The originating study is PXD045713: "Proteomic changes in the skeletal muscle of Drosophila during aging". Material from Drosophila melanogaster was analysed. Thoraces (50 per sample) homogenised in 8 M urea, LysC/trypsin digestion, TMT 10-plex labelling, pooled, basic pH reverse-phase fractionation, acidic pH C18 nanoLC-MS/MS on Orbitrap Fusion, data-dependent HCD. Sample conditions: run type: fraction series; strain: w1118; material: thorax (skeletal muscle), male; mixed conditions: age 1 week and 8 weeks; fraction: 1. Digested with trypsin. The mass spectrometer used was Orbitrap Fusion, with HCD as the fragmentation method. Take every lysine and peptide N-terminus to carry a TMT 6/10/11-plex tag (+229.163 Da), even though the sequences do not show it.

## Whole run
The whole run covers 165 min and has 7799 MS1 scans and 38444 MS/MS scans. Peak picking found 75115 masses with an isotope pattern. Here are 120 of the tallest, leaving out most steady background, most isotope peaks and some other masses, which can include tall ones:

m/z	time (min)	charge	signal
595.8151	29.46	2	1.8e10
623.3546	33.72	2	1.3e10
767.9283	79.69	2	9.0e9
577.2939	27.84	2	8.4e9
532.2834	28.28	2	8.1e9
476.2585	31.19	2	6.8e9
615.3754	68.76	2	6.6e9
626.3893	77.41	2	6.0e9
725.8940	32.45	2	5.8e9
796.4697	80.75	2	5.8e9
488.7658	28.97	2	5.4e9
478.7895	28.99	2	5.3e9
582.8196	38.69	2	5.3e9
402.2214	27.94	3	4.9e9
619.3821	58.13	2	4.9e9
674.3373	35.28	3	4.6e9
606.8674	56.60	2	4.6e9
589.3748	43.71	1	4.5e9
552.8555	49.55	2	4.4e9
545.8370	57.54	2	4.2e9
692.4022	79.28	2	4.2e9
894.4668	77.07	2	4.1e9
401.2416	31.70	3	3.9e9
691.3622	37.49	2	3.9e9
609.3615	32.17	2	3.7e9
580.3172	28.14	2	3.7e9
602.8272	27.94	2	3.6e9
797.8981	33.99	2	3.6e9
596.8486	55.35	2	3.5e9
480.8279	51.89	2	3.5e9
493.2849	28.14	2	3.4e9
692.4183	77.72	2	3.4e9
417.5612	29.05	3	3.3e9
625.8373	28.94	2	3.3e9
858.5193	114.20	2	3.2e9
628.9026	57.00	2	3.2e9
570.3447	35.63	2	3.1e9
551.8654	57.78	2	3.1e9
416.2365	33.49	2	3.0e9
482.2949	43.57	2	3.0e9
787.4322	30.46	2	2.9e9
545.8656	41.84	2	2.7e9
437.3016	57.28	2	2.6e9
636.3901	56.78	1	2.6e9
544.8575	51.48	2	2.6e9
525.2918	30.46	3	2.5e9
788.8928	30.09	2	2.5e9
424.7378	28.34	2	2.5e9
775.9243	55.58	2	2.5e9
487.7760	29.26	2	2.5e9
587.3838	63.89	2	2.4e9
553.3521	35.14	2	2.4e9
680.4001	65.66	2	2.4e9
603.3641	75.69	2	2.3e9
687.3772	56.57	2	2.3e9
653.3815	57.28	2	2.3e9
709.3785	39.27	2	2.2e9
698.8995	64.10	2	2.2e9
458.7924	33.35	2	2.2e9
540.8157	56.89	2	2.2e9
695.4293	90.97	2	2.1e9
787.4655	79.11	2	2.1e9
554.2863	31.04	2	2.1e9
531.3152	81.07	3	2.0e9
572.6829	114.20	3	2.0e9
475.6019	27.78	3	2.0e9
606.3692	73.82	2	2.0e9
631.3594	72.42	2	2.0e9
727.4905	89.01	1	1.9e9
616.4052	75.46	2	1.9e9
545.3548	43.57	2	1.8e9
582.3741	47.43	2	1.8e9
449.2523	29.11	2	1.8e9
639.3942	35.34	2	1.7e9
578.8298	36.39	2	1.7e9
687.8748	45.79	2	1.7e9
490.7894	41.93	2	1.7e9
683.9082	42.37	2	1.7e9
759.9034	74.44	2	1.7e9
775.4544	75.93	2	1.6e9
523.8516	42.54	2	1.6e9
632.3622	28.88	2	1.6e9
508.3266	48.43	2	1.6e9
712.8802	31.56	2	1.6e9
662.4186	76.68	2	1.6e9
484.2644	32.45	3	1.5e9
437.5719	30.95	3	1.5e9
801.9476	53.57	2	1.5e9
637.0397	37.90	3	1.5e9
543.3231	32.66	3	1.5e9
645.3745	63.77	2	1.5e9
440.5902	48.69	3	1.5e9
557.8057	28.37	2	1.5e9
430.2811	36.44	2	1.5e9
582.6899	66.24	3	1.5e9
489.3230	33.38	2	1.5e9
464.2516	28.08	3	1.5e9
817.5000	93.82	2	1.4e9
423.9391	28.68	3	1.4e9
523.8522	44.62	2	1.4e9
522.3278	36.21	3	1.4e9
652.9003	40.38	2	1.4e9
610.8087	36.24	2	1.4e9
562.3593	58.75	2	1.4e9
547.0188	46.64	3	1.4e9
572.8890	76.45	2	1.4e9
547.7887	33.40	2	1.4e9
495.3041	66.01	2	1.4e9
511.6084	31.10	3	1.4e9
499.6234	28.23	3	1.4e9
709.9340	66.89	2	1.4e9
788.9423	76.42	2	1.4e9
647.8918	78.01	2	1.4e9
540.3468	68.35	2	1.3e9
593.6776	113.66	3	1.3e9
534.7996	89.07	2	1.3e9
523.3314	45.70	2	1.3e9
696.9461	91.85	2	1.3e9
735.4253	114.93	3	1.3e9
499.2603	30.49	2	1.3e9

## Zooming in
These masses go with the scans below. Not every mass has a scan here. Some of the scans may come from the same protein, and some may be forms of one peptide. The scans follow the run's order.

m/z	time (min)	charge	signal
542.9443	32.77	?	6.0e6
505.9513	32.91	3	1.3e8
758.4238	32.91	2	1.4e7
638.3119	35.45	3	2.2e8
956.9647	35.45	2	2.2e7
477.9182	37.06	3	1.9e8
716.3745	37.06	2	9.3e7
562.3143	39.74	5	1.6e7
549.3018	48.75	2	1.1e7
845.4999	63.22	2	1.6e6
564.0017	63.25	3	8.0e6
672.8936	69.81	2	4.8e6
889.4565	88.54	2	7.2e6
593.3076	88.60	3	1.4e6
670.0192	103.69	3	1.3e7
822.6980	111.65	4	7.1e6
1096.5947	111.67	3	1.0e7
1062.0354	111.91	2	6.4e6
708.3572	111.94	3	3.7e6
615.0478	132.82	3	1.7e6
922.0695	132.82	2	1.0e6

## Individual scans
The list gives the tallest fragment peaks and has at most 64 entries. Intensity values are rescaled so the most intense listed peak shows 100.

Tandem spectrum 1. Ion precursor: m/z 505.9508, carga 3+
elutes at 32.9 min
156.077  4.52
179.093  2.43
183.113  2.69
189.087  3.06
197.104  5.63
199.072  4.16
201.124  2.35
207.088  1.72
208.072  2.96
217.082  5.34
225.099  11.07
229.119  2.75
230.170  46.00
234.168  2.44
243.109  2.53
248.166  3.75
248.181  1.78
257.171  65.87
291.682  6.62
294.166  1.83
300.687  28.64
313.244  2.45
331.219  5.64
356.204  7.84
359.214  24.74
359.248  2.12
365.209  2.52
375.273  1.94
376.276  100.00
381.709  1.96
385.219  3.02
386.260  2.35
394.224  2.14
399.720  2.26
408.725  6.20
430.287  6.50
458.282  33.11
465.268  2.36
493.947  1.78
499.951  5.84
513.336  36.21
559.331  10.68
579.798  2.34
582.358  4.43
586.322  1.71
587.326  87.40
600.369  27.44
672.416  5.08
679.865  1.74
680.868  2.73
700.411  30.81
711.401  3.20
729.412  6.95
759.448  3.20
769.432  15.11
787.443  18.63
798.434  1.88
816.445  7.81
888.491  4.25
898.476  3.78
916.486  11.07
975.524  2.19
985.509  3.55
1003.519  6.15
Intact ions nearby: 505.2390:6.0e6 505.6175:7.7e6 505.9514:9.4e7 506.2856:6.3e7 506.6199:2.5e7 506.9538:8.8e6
Best hit: EVELSESHK (confidence 0.99)
Source protein: Microtubule-associated protein futsch (futsch, Q9W596)
Peaks accounted for: 376.276 y1 | 513.336 y2 | 257.171 y2^2 | 600.369 y3 | 300.687 y3^2 | 729.412 y4 | 365.209 y4^2 | 816.445 y5 | 408.725 y5^2 | 465.268 y6^2 | 359.214 b1 | 458.282 b2 | 587.326 b3 | 700.411 b4 | 787.443 b5 | 916.486 b6 | 1003.519 b7 | 359.248 y1-17 | 582.358 y3-18 | 291.682 y3-18^2 | 711.401 y4-18 | 356.204 y4-18^2 | 798.434 y5-18 | 399.720 y5-18^2 | 769.432 b5-18 | 898.476 b6-18 | 985.509 b7-18 | 331.219 a1 | 430.287 a2 | 559.331 a3 | 672.416 a4 | 759.448 a5 | 888.491 a6 | 975.524 a7 | 499.951 precursor-18^3 | 183.113 int(LS-18) | 189.087 int(SE-28) | 197.104 int(SH-28) | 199.072 int(SE-18) | 201.124 int(LS) | 207.088 int(SH-18) | 217.082 int(SE) | 225.099 int(SH) | 229.119 int(VE) | 230.170 whole tag

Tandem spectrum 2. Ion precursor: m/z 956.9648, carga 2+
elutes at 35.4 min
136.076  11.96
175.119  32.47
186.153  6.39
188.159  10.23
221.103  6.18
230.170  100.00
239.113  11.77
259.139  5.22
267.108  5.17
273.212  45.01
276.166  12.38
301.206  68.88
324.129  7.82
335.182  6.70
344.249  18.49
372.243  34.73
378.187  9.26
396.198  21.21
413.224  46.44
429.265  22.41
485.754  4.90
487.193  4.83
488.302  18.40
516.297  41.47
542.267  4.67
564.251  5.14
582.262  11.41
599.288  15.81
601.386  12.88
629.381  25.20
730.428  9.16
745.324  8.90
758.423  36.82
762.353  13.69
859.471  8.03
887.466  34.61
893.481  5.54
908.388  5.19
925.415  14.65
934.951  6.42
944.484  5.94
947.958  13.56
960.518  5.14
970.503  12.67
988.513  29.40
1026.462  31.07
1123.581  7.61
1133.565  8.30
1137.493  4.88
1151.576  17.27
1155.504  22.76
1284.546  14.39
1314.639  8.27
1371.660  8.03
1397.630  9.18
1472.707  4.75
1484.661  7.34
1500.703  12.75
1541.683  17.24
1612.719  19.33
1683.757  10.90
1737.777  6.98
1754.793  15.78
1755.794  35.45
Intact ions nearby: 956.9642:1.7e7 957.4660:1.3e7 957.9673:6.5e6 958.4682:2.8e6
Best hit: AAGSLEETYYGEHTR (confidence 0.99)
Source protein: LD10016p (Dmel\CG2004, Q9W3C3)
Peaks accounted for: 175.119 y1 | 276.166 y2 | 413.224 y3 | 542.267 y4 | 599.288 y5 | 762.353 y6 | 925.415 y7 | 1026.462 y8 | 1155.504 y9 | 1284.546 y10 | 1397.630 y11 | 1484.661 y12 | 1541.683 y13 | 1612.719 y14 | 301.206 b1 | 372.243 b2 | 429.265 b3 | 516.297 b4 | 629.381 b5 | 758.423 b6 | 887.466 b7 | 988.513 b8 | 1151.576 b9 | 1314.639 b10 | 1371.660 b11 | 1500.703 b12 | 259.139 y2-17 | 396.198 y3-17 | 582.262 y5-17 | 745.324 y6-17 | 908.388 y7-17 | 1137.493 y9-18 | 970.503 b8-18 | 1133.565 b9-18 | 273.212 a1 | 344.249 a2 | 488.302 a4 | 601.386 a5 | 730.428 a6 | 859.471 a7 | 960.518 a8 | 1123.581 a9 | 1472.707 a12 | 947.958 precursor-18^2 | 221.103 int(HT-18) | 239.113 int(HT) | 267.108 int(EH) | 324.129 int(GEH) | 487.193 int(YGEH) | 136.076 immonium Y | 230.170 whole tag

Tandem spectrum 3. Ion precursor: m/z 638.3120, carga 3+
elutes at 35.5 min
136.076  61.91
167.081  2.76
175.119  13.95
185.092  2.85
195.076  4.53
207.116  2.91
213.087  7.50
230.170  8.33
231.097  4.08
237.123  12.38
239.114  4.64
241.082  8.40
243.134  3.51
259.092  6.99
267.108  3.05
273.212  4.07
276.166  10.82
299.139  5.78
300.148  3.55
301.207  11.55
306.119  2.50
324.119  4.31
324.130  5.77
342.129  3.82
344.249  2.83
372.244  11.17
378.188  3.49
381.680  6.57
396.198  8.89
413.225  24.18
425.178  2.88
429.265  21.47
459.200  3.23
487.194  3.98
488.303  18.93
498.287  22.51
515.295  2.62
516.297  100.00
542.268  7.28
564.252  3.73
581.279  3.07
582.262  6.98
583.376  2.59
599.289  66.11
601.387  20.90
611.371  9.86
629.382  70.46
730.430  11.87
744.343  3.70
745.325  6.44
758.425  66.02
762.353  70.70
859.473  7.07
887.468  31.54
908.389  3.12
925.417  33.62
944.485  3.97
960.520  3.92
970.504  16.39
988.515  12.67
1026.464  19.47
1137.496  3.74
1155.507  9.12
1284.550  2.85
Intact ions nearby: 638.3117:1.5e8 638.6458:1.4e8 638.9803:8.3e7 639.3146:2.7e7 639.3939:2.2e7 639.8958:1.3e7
Same neutral mass as scan 2, in a different charge state and at about the same time. The peaks in common include scan 2's y3, y4, y5, y6, y7, y8, y9 and y10.
Best hit: AAGSLEETYYGEHTR (confidence 0.99)
Source protein: LD10016p (Dmel\CG2004, Q9W3C3)
Peaks accounted for: 175.119 y1 | 276.166 y2 | 413.225 y3 | 207.116 y3^2 | 542.268 y4 | 599.289 y5 | 300.148 y5^2 | 762.353 y6 | 381.680 y6^2 | 925.417 y7 | 1026.464 y8 | 1155.507 y9 | 1284.550 y10 | 301.207 b1 | 372.244 b2 | 429.265 b3 | 516.297 b4 | 629.382 b5 | 758.425 b6 | 887.468 b7 | 988.515 b8 | 396.198 y3-17 | 581.279 y5-18 | 582.262 y5-17 | 744.343 y6-18 | 745.325 y6-17 | 908.389 y7-17 | 1137.496 y9-18 | 498.287 b4-18 | 611.371 b5-18 | 970.504 b8-18 | 273.212 a1 | 344.249 a2 | 488.303 a4 | 601.387 a5 | 730.430 a6 | 859.473 a7 | 960.520 a8 | 213.087 int(ET-18) | 231.097 int(ET) | 239.114 int(HT) | 241.082 int(EE-18) | 243.134 int(LE) | 259.092 int(EE) | 267.108 int(EH) | 306.119 int(GEH-18) | 324.130 int(GEH) | 425.178 int(GEHT) | 487.194 int(YGEH) | 136.076 immonium Y | 230.170 whole tag

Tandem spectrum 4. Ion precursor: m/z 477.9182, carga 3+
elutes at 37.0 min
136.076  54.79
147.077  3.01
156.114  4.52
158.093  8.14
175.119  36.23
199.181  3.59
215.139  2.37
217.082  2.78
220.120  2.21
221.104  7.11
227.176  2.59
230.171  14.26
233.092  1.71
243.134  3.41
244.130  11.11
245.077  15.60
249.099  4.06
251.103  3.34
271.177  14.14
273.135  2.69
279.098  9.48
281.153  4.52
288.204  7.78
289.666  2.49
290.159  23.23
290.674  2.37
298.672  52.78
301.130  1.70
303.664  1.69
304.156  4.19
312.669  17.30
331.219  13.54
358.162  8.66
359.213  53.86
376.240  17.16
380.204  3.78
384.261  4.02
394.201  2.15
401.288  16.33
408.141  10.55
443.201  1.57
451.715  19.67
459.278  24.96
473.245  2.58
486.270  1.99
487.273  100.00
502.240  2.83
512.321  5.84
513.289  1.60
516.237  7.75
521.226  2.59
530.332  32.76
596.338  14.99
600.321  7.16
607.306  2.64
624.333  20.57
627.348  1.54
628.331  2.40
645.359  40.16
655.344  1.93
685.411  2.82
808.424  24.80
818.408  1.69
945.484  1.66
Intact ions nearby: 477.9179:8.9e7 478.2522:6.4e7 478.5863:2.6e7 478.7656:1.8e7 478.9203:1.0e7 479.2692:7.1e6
Best hit: EQHYDELLR (confidence 0.99)
Source protein: LD10016p (Dmel\CG2004, Q9W3C3)
Peaks accounted for: 175.119 y1 | 288.204 y2 | 401.288 y3 | 530.332 y4 | 645.359 y5 | 808.424 y6 | 945.484 y7 | 473.245 y7^2 | 359.213 b1 | 487.273 b2 | 624.333 b3 | 312.669 b3^2 | 394.201 b4^2 | 451.715 b5^2 | 516.237 b6^2 | 158.093 y1-17 | 271.177 y2-17 | 384.261 y3-17 | 512.321 y4-18 | 627.348 y5-18 | 628.331 y5-17 | 607.306 b3-17 | 303.664 b3-18^2 | 304.156 b3-17^2 | 443.201 b5-17^2 | 331.219 a1 | 459.278 a2 | 596.338 a3 | 199.181 int(LL-28) | 215.139 int(EL-28) | 217.082 int(DE-28) | 227.176 int(LL) | 243.134 int(EL) | 245.077 int(DE) | 251.103 int(YD-28) | 273.135 int(HY-28) | 279.098 int(YD) | 301.130 int(HY) | 358.162 int(DEL) | 408.141 int(YDE) | 521.226 int(YDEL) | 136.076 immonium Y | 230.171 whole tag

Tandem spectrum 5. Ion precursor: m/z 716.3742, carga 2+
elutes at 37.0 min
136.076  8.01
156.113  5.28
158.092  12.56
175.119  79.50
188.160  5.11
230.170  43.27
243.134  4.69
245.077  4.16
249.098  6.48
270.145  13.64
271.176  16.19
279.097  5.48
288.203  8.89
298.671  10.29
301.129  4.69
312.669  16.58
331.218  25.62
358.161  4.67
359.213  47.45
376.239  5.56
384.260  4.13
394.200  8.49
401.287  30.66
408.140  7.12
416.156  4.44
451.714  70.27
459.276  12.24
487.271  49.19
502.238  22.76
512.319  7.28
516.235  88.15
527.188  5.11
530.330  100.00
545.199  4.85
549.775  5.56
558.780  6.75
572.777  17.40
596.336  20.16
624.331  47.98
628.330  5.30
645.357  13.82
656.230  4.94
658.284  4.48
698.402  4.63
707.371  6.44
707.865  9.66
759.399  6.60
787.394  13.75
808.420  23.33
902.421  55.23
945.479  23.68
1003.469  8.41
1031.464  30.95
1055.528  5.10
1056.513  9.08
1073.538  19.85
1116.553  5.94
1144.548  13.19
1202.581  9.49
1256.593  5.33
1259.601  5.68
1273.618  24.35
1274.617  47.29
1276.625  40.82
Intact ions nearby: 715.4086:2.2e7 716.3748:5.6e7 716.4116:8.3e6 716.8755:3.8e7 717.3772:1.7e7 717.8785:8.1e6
The same neutral mass as scan 4, in a different charge state and at about the same time. The peaks in common include scan 4's b6^2, y1, y2, y3, y4, y5, y6 and y7.
Best hit: EQHYDELLR (confidence 0.99)
Source protein: LD10016p (Dmel\CG2004, Q9W3C3)
Peaks accounted for: 175.119 y1 | 288.203 y2 | 401.287 y3 | 530.330 y4 | 645.357 y5 | 808.420 y6 | 945.479 y7 | 1073.538 y8 | 359.213 b1 | 487.271 b2 | 624.331 b3 | 787.394 b4 | 394.200 b4^2 | 902.421 b5 | 451.714 b5^2 | 1031.464 b6 | 516.235 b6^2 | 1144.548 b7 | 572.777 b7^2 | 158.092 y1-17 | 271.176 y2-17 | 384.260 y3-17 | 512.319 y4-18 | 628.330 y5-17 | 1055.528 y8-18 | 1056.513 y8-17 | 331.218 a1 | 459.276 a2 | 596.336 a3 | 759.399 a4 | 1003.469 a6 | 1116.553 a7 | 707.371 precursor-18^2 | 707.865 precursor-17^2 | 243.134 int(EL) | 245.077 int(DE) | 279.097 int(YD) | 301.129 int(HY) | 358.161 int(DEL) | 408.140 int(YDE) | 416.156 int(HYD) | 545.199 int(HYDE) | 136.076 immonium Y | 230.170 whole tag

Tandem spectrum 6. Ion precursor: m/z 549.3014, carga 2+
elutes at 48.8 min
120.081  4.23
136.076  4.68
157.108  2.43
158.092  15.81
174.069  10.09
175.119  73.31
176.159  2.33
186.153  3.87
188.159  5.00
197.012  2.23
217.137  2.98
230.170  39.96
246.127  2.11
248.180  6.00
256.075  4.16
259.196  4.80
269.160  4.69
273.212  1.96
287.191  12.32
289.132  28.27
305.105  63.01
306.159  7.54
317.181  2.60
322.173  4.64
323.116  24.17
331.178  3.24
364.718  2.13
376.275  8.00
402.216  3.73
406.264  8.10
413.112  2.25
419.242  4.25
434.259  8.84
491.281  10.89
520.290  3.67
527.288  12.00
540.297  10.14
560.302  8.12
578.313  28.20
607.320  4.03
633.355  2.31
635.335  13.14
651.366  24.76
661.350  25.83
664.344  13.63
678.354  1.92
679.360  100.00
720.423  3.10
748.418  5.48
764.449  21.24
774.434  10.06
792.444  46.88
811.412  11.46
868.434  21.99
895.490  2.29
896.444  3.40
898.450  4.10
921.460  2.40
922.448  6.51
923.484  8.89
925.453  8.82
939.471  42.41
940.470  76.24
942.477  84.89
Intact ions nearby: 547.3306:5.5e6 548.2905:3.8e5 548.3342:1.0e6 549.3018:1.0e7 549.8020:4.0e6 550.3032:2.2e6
Best hit: GFGSTIMR (confidence 0.99)
Source protein: S-adenosylmethionine mitochondrial carrier protein homolog (CG4743, Q9VBN7)
Peaks accounted for: 175.119 y1 | 306.159 y2 | 419.242 y3 | 520.290 y4 | 607.320 y5 | 664.344 y6 | 811.412 y7 | 287.191 b1 | 434.259 b2 | 491.281 b3 | 578.313 b4 | 679.360 b5 | 792.444 b6 | 923.484 b7 | 157.108 y1-18 | 158.092 y1-17 | 289.132 y2-17 | 402.216 y3-17 | 560.302 b4-18 | 661.350 b5-18 | 774.434 b6-18 | 259.196 a1 | 406.264 a2 | 651.366 a5 | 764.449 a6 | 895.490 a7 | 540.297 precursor-18^2 | 120.081 immonium F | 230.170 whole tag

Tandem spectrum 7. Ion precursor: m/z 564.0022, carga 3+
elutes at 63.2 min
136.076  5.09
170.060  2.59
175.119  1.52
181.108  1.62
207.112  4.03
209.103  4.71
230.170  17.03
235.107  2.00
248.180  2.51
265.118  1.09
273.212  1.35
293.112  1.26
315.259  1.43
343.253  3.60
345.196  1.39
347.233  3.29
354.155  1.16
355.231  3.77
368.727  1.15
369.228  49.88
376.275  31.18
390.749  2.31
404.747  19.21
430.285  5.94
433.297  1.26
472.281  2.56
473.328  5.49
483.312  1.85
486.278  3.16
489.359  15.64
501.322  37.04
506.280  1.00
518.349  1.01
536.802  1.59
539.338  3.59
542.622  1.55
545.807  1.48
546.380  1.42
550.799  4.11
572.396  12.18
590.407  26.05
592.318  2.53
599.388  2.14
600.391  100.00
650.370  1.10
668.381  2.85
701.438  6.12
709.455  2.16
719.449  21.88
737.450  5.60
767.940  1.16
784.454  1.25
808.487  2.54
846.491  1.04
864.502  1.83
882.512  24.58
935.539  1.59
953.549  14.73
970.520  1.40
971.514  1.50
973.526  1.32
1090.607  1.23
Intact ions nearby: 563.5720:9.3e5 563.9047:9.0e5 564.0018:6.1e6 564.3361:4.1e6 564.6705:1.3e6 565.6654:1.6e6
Best hit: LSAVHAYETLK (confidence 0.99)
Source protein: leucine--tRNA ligase (LeuRS, Q8MRF8)
Peaks accounted for: 376.275 y1 | 489.359 y2 | 590.407 y3 | 719.449 y4 | 882.512 y5 | 953.549 y6 | 1090.607 y7 | 545.807 y7^2 | 343.253 b1 | 430.285 b2 | 501.322 b3 | 600.391 b4 | 737.450 b5 | 369.228 b5^2 | 808.487 b6 | 404.747 b6^2 | 486.278 b7^2 | 550.799 b8^2 | 572.396 y3-18 | 701.438 y4-18 | 864.502 y5-18 | 935.539 y6-18 | 536.802 y7-18^2 | 483.312 b3-18 | 592.318 b9-18^2 | 315.259 a1 | 473.328 a3 | 709.455 a5 | 181.108 int(HA-28) | 207.112 int(AY-28) | 209.103 int(HA) | 235.107 int(AY) | 265.118 int(YE-28) | 293.112 int(YE) | 136.076 immonium Y | 230.170 whole tag

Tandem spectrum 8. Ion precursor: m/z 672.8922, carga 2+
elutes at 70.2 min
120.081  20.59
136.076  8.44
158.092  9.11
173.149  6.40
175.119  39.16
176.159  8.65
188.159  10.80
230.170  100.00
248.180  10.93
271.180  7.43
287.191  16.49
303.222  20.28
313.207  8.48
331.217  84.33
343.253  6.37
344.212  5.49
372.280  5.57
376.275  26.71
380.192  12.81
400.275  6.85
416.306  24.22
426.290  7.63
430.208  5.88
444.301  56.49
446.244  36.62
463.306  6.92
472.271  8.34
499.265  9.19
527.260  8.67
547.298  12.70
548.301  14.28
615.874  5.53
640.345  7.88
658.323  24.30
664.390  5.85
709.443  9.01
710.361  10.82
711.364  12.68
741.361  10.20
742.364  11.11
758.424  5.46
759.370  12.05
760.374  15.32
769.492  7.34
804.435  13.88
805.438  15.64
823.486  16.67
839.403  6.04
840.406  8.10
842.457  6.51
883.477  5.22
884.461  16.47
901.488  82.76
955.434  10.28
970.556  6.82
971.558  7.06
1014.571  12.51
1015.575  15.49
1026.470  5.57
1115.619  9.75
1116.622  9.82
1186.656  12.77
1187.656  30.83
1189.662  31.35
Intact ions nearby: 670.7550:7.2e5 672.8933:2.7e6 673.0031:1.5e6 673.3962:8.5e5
Best hit: TIPPANFISR (confidence 0.99)
Source protein: dolichyl-diphosphooligosaccharide--protein glycotransferase (Stt3B, Q7KN63)
Peaks accounted for: 175.119 y1 | 804.435 y7 | 901.488 y8 | 1014.571 y9 | 331.217 b1 | 444.301 b2 | 709.443 b5 | 823.486 b6 | 970.556 b7 | 158.092 y1-17 | 883.477 y8-18 | 884.461 y8-17 | 426.290 b2-18 | 303.222 a1 | 416.306 a2 | 380.192 int(PPAN) | 430.208 int(PANF) | 527.260 int(PPANF) | 640.345 int(PPANFI) | 120.081 immonium F | 230.170 whole tag | 971.558 b7 M+1 | 1015.575 y9 M+1

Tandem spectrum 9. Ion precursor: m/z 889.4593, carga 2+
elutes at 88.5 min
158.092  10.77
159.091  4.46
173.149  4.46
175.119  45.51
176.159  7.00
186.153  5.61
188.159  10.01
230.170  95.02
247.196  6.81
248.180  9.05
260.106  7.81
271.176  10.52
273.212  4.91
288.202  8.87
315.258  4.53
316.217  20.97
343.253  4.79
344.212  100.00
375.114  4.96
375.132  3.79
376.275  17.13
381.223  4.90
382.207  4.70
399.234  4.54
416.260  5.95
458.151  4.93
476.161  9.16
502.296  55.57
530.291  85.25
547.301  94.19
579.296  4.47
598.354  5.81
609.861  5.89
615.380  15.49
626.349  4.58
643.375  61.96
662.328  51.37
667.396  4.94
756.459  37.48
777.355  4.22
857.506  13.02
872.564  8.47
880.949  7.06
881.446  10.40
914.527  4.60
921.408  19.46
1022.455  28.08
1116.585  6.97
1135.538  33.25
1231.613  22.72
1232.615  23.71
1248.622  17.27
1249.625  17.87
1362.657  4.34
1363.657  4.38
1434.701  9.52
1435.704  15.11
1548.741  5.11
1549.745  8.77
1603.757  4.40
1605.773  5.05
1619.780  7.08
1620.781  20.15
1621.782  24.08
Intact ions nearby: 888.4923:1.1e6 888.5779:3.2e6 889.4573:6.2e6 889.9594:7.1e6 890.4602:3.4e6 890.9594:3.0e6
Best hit: NWILTGSDDMQIR (confidence 0.99)
Source protein: Coatomer subunit beta' (beta'COP, O62621)
Peaks accounted for: 175.119 y1 | 288.202 y2 | 416.260 y3 | 547.301 y4 | 662.328 y5 | 777.355 y6 | 921.408 y8 | 1022.455 y9 | 1135.538 y10 | 1248.622 y11 | 1434.701 y12 | 344.212 b1 | 530.291 b2 | 643.375 b3 | 756.459 b4 | 857.506 b5 | 914.527 b6 | 1116.585 b8 | 1231.613 b9 | 1362.657 b10 | 158.092 y1-17 | 271.176 y2-17 | 399.234 y3-17 | 626.349 b3-17 | 316.217 a1 | 502.296 a2 | 615.380 a3 | 880.949 precursor-17^2 | 260.106 int(MQ) | 375.114 int(GSDD) | 375.132 int(DMQ) | 159.091 immonium W | 230.170 whole tag | 881.446 precursor-17^2 M+1 | 1232.615 b9 M+1 | 1249.625 y11 M+1 | 1363.657 b10 M+1 | 1435.704 y12 M+1

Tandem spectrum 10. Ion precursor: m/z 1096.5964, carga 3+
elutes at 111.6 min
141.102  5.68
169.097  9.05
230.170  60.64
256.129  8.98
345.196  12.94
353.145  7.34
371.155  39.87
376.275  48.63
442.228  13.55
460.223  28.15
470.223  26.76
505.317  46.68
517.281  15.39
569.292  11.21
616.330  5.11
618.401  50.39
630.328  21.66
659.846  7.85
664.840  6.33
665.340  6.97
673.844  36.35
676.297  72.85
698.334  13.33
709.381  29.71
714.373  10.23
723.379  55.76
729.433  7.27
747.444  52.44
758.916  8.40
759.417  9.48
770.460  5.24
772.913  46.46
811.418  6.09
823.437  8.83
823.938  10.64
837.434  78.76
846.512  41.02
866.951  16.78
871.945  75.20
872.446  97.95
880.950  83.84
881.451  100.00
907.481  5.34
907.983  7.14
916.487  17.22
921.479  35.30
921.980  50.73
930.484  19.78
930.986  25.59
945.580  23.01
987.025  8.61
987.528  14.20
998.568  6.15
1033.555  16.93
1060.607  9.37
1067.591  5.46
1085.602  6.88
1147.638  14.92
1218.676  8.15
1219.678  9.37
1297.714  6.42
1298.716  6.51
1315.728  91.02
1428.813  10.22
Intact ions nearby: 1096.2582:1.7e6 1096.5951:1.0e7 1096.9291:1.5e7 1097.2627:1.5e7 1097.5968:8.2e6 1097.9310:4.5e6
Best hit: DDTDKPESVVESVIPASDVVEIEK (confidence 0.99)
Source protein: Microtubule-associated protein futsch (futsch, Q9W596)
Peaks accounted for: 376.275 y1 | 505.317 y2 | 618.401 y3 | 747.444 y4 | 846.512 y5 | 945.580 y6 | 1060.607 y7 | 1147.638 y8 | 1218.676 y9 | 1315.728 y10 | 1428.813 y11 | 345.196 b1 | 460.223 b2 | 676.297 b4 | 1033.555 b5 | 517.281 b5^2 | 630.328 b7^2 | 673.844 b8^2 | 723.379 b9^2 | 772.913 b10^2 | 837.434 b11^2 | 880.950 b12^2 | 930.484 b13^2 | 987.025 b14^2 | 729.433 y4-18 | 1297.714 y10-18 | 664.840 b8-18^2 | 714.373 b9-18^2 | 871.945 b12-18^2 | 921.479 b13-18^2 | 141.102 int(PA-28) | 169.097 int(PA) | 256.129 int(PAS) | 371.155 int(PASD) | 470.223 int(PASDV) | 569.292 int(PASDVV) | 230.170 whole tag | 665.340 b8-18^2 M+1 | 872.446 b12-18^2 M+1 | 881.451 b12^2 M+1 | 921.980 b13-18^2 M+1 | 930.986 b13^2 M+1 | 987.528 b14^2 M+1 | 1219.678 y9 M+1 | 1298.716 y10-18 M+1

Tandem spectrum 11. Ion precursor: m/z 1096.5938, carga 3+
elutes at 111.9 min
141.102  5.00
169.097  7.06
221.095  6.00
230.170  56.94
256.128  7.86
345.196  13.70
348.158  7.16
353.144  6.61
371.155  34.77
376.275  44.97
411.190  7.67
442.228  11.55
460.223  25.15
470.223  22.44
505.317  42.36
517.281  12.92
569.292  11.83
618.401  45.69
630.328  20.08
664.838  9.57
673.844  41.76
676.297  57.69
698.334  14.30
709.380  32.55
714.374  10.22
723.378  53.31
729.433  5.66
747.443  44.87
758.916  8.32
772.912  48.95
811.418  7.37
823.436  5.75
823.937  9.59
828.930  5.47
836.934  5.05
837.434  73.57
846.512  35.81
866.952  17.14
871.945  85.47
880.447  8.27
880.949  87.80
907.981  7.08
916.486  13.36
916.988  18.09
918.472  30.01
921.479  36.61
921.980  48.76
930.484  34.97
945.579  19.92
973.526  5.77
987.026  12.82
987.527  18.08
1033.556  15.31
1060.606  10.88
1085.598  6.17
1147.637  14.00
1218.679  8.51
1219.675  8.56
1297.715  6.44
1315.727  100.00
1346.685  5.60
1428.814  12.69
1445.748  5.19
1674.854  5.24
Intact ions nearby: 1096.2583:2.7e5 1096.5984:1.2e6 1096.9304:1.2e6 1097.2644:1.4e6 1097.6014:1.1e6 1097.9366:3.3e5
Same precursor as scan 10 and at about the same time. The peaks in common include scan 10's y4, y5, y6, y7, y8, y9, y10 and y11.
Best hit: DDTDKPESVVESVIPASDVVEIEK (confidence 0.99)
Source protein: Microtubule-associated protein futsch (futsch, Q9W596)
Peaks accounted for: 376.275 y1 | 505.317 y2 | 618.401 y3 | 747.443 y4 | 846.512 y5 | 945.579 y6 | 1060.606 y7 | 1147.637 y8 | 1218.679 y9 | 1315.727 y10 | 1428.814 y11 | 345.196 b1 | 460.223 b2 | 676.297 b4 | 1033.556 b5 | 517.281 b5^2 | 630.328 b7^2 | 1346.685 b8 | 673.844 b8^2 | 1445.748 b9 | 723.378 b9^2 | 772.912 b10^2 | 837.434 b11^2 | 880.949 b12^2 | 930.484 b13^2 | 987.026 b14^2 | 729.433 y4-18 | 1297.715 y10-18 | 664.838 b8-18^2 | 714.374 b9-18^2 | 871.945 b12-18^2 | 921.479 b13-18^2 | 141.102 int(PA-28) | 169.097 int(PA) | 256.128 int(PAS) | 371.155 int(PASD) | 470.223 int(PASDV) | 569.292 int(PASDVV) | 230.170 whole tag | 921.980 b13-18^2 M+1 | 987.527 b14^2 M+1 | 1219.675 y9 M+1

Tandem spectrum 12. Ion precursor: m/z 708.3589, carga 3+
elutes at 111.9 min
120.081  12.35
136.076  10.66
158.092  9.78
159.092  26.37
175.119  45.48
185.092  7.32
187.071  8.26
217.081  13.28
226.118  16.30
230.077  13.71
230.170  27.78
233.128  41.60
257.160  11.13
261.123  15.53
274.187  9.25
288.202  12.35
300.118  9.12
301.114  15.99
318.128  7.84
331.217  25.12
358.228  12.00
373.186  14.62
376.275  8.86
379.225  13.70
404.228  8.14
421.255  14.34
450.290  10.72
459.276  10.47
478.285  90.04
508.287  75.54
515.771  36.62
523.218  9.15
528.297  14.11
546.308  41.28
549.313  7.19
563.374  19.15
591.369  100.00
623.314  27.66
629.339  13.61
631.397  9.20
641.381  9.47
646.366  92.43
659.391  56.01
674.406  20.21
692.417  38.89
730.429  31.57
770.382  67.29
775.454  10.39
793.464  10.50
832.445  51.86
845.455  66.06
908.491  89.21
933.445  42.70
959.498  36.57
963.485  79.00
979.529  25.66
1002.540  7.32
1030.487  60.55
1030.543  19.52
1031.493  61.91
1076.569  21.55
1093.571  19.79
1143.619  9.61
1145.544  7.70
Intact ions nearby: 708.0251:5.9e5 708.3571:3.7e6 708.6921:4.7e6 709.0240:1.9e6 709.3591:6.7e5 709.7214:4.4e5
Best hit: TFITTDANPYFDSFVR (confidence 0.99)
Source protein: leucine--tRNA ligase (LeuRS, Q8MRF8)
Peaks accounted for: 175.119 y1 | 274.187 y2 | 421.255 y3 | 508.287 y4 | 623.314 y5 | 770.382 y6 | 933.445 y7 | 331.217 b1 | 478.285 b2 | 591.369 b3 | 692.417 b4 | 793.464 b5 | 908.491 b6 | 979.529 b7 | 1093.571 b8 | 158.092 y1-17 | 257.160 y2-17 | 404.228 y3-17 | 674.406 b4-18 | 775.454 b5-18 | 450.290 a2 | 563.374 a3 | 187.071 int(DA) | 217.081 int(TD) | 233.128 int(PY-28) | 261.123 int(PY) | 300.118 int(TTD-18) | 301.114 int(DAN) | 318.128 int(TTD) | 523.218 int(PYFD) | 120.081 immonium F | 136.076 immonium Y | 230.170 whole tag

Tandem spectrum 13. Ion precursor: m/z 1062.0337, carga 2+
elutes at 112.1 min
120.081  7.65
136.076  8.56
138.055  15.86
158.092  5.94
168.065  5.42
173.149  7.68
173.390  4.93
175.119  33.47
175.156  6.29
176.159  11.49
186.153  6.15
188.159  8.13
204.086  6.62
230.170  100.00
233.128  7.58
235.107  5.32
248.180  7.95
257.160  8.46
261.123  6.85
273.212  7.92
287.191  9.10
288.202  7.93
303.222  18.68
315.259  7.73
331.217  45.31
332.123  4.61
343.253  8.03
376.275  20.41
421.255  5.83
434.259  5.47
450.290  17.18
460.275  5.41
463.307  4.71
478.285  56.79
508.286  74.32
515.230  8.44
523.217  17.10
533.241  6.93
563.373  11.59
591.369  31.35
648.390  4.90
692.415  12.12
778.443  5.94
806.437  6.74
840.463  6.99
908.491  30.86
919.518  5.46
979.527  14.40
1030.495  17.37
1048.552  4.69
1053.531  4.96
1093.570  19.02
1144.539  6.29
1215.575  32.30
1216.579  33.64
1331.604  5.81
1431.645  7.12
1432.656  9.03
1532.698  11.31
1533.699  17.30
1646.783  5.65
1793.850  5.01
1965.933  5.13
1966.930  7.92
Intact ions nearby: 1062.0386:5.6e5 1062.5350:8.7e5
Same neutral mass as scan 12, in a different charge state and at about the same time. The peaks in common include scan 12's b3, b4, b6, b7, b8, y1, y3 and y4.
Best hit: TFITTDANPYFDSFVR (confidence 0.99)
Source protein: leucine--tRNA ligase (LeuRS, Q8MRF8)
Peaks accounted for: 175.119 y1 | 421.255 y3 | 508.286 y4 | 1030.495 y8 | 1144.539 y9 | 1215.575 y10 | 1431.645 y12 | 1532.698 y13 | 331.217 b1 | 478.285 b2 | 591.369 b3 | 692.415 b4 | 908.491 b6 | 979.527 b7 | 1093.570 b8 | 158.092 y1-17 | 257.160 y2-17 | 460.275 b2-18 | 303.222 a1 | 450.290 a2 | 563.373 a3 | 233.128 int(PY-28) | 235.107 int(SF) | 261.123 int(PY) | 523.217 int(PYFD) | 120.081 immonium F | 136.076 immonium Y | 230.170 whole tag | 1216.579 y10 M+1 | 1432.656 y12 M+1 | 1533.699 y13 M+1

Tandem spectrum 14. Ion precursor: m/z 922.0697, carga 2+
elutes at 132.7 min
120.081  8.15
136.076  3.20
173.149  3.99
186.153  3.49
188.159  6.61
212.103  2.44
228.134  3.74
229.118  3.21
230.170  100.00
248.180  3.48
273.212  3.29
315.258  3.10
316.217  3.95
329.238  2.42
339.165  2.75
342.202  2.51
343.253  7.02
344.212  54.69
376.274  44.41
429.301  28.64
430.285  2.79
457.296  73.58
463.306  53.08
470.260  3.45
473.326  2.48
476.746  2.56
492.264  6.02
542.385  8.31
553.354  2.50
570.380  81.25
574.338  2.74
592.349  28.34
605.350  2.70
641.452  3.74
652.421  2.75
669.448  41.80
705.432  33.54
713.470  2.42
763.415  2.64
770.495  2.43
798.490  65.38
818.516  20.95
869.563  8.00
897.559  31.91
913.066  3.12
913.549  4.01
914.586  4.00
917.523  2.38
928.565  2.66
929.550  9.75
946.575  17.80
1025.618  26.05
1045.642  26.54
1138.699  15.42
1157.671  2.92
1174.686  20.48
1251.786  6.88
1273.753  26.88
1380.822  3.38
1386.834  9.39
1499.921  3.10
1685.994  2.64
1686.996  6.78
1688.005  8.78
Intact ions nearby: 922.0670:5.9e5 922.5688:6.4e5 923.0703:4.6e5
Best hit: NLLVEVQLLESK (confidence 0.99)
Source protein: 26S proteasome non-ATPase regulatory subunit 11 (Rpn6, Q7KLV9)
Peaks accounted for: 376.274 y1 | 463.306 y2 | 592.349 y3 | 705.432 y4 | 818.516 y5 | 946.575 y6 | 1045.642 y7 | 1174.686 y8 | 1273.753 y9 | 1386.834 y10 | 1499.921 y11 | 344.212 b1 | 457.296 b2 | 570.380 b3 | 669.448 b4 | 798.490 b5 | 897.559 b6 | 1025.618 b7 | 1138.699 b8 | 1251.786 b9 | 1380.822 b10 | 574.338 y3-18 | 928.565 y6-18 | 929.550 y6-17 | 553.354 b3-17 | 652.421 b4-17 | 316.217 a1 | 429.301 a2 | 542.385 a3 | 641.452 a4 | 770.495 a5 | 869.563 a6 | 913.066 precursor-18^2 | 913.549 precursor-17^2 | 228.134 int(VQ) | 229.118 int(VE) | 342.202 int(LVE) | 470.260 int(EVQL) | 230.170 whole tag

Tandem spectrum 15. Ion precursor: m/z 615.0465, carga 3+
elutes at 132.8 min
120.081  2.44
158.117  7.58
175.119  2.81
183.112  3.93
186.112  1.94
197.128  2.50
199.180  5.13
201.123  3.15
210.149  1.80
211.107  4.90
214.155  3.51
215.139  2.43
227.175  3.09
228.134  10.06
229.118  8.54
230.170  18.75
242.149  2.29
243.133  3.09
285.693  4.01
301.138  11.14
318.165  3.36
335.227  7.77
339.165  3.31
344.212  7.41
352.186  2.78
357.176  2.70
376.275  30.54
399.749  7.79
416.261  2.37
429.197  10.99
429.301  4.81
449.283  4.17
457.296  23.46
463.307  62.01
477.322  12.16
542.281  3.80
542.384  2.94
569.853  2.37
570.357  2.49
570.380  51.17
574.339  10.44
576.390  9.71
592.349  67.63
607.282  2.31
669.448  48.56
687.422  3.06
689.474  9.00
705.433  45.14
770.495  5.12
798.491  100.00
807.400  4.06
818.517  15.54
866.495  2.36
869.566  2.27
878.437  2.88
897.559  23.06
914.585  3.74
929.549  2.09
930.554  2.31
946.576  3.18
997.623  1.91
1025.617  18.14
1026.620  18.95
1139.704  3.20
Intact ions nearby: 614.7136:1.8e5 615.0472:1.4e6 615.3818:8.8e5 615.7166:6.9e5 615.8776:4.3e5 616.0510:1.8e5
The same neutral mass as scan 14, in a different charge state and at about the same time. Recurring here: scan 14's b6, b7, y1, y2, y3, y4, y5 and y6.
Best hit: NLLVEVQLLESK (confidence 0.99)
Source protein: 26S proteasome non-ATPase regulatory subunit 11 (Rpn6, Q7KLV9)
Peaks accounted for: 376.275 y1 | 463.307 y2 | 592.349 y3 | 705.433 y4 | 818.517 y5 | 946.576 y6 | 344.212 b1 | 457.296 b2 | 570.380 b3 | 669.448 b4 | 798.491 b5 | 897.559 b6 | 1025.617 b7 | 574.339 y3-18 | 687.422 y4-18 | 929.549 y6-17 | 429.301 a2 | 542.384 a3 | 770.495 a5 | 869.566 a6 | 997.623 a7 | 199.180 int(LL-28) | 201.123 int(VE-28) | 211.107 int(VE-18) | 214.155 int(QL-28) | 215.139 int(LE-28) | 227.175 int(LL) | 228.134 int(VQ) | 229.118 int(VE) | 242.149 int(QL) | 243.133 int(LE) | 339.165 int(EVQ-18) | 357.176 int(EVQ) | 230.170 whole tag | 930.554 y6-17 M+1 | 1026.620 b7 M+1

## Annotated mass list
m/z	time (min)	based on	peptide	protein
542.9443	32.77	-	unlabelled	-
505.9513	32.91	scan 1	EVELSESHK	futsch
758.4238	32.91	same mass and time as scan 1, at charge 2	EVELSESHK	futsch
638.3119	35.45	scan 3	AAGSLEETYYGEHTR	LD10016p (Q9W3C3)
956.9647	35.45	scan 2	AAGSLEETYYGEHTR	LD10016p (Q9W3C3)
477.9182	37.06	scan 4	EQHYDELLR	LD10016p (Q9W3C3)
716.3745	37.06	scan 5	EQHYDELLR	LD10016p (Q9W3C3)
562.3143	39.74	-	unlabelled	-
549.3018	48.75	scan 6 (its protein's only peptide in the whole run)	GFGSTIMR	CG4743 (rests on one peptide)
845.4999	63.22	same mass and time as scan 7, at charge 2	LSAVHAYETLK	LeuRS
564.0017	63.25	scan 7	LSAVHAYETLK	LeuRS
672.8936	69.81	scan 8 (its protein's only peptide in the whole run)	TIPPANFISR	Stt3B (rests on one peptide)
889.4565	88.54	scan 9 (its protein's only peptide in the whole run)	NWILTGSDDMQIR	beta'COP (rests on one peptide)
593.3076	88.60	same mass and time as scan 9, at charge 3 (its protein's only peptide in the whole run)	NWILTGSDDMQIR	beta'COP (rests on one peptide)
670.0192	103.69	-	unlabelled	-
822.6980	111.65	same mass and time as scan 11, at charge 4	DDTDKPESVVESVIPASDVVEIEK	futsch
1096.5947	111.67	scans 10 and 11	DDTDKPESVVESVIPASDVVEIEK	futsch
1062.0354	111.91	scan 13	TFITTDANPYFDSFVR	LeuRS
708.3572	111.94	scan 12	TFITTDANPYFDSFVR	LeuRS
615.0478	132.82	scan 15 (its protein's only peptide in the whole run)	NLLVEVQLLESK	Rpn6 (rests on one peptide)
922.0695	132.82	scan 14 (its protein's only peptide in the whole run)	NLLVEVQLLESK	Rpn6 (rests on one peptide)

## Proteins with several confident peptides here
- Scans 1, 10 and 11: 2 peptides of Microtubule-associated protein futsch (futsch, Q9W596). These scans cover residues 1829-1852 and 4467-4475 of its 5495 residues.
- Scans 2, 3, 4 and 5: 2 peptides of LD10016p (Dmel\CG2004, Q9W3C3). These scans cover residues 194-208 and 318-326 of its 425 residues.
- Scans 7, 12 and 13: 2 peptides of leucine--tRNA ligase (LeuRS, Q8MRF8). These scans cover residues 205-220 and 440-450 of its 1182 residues.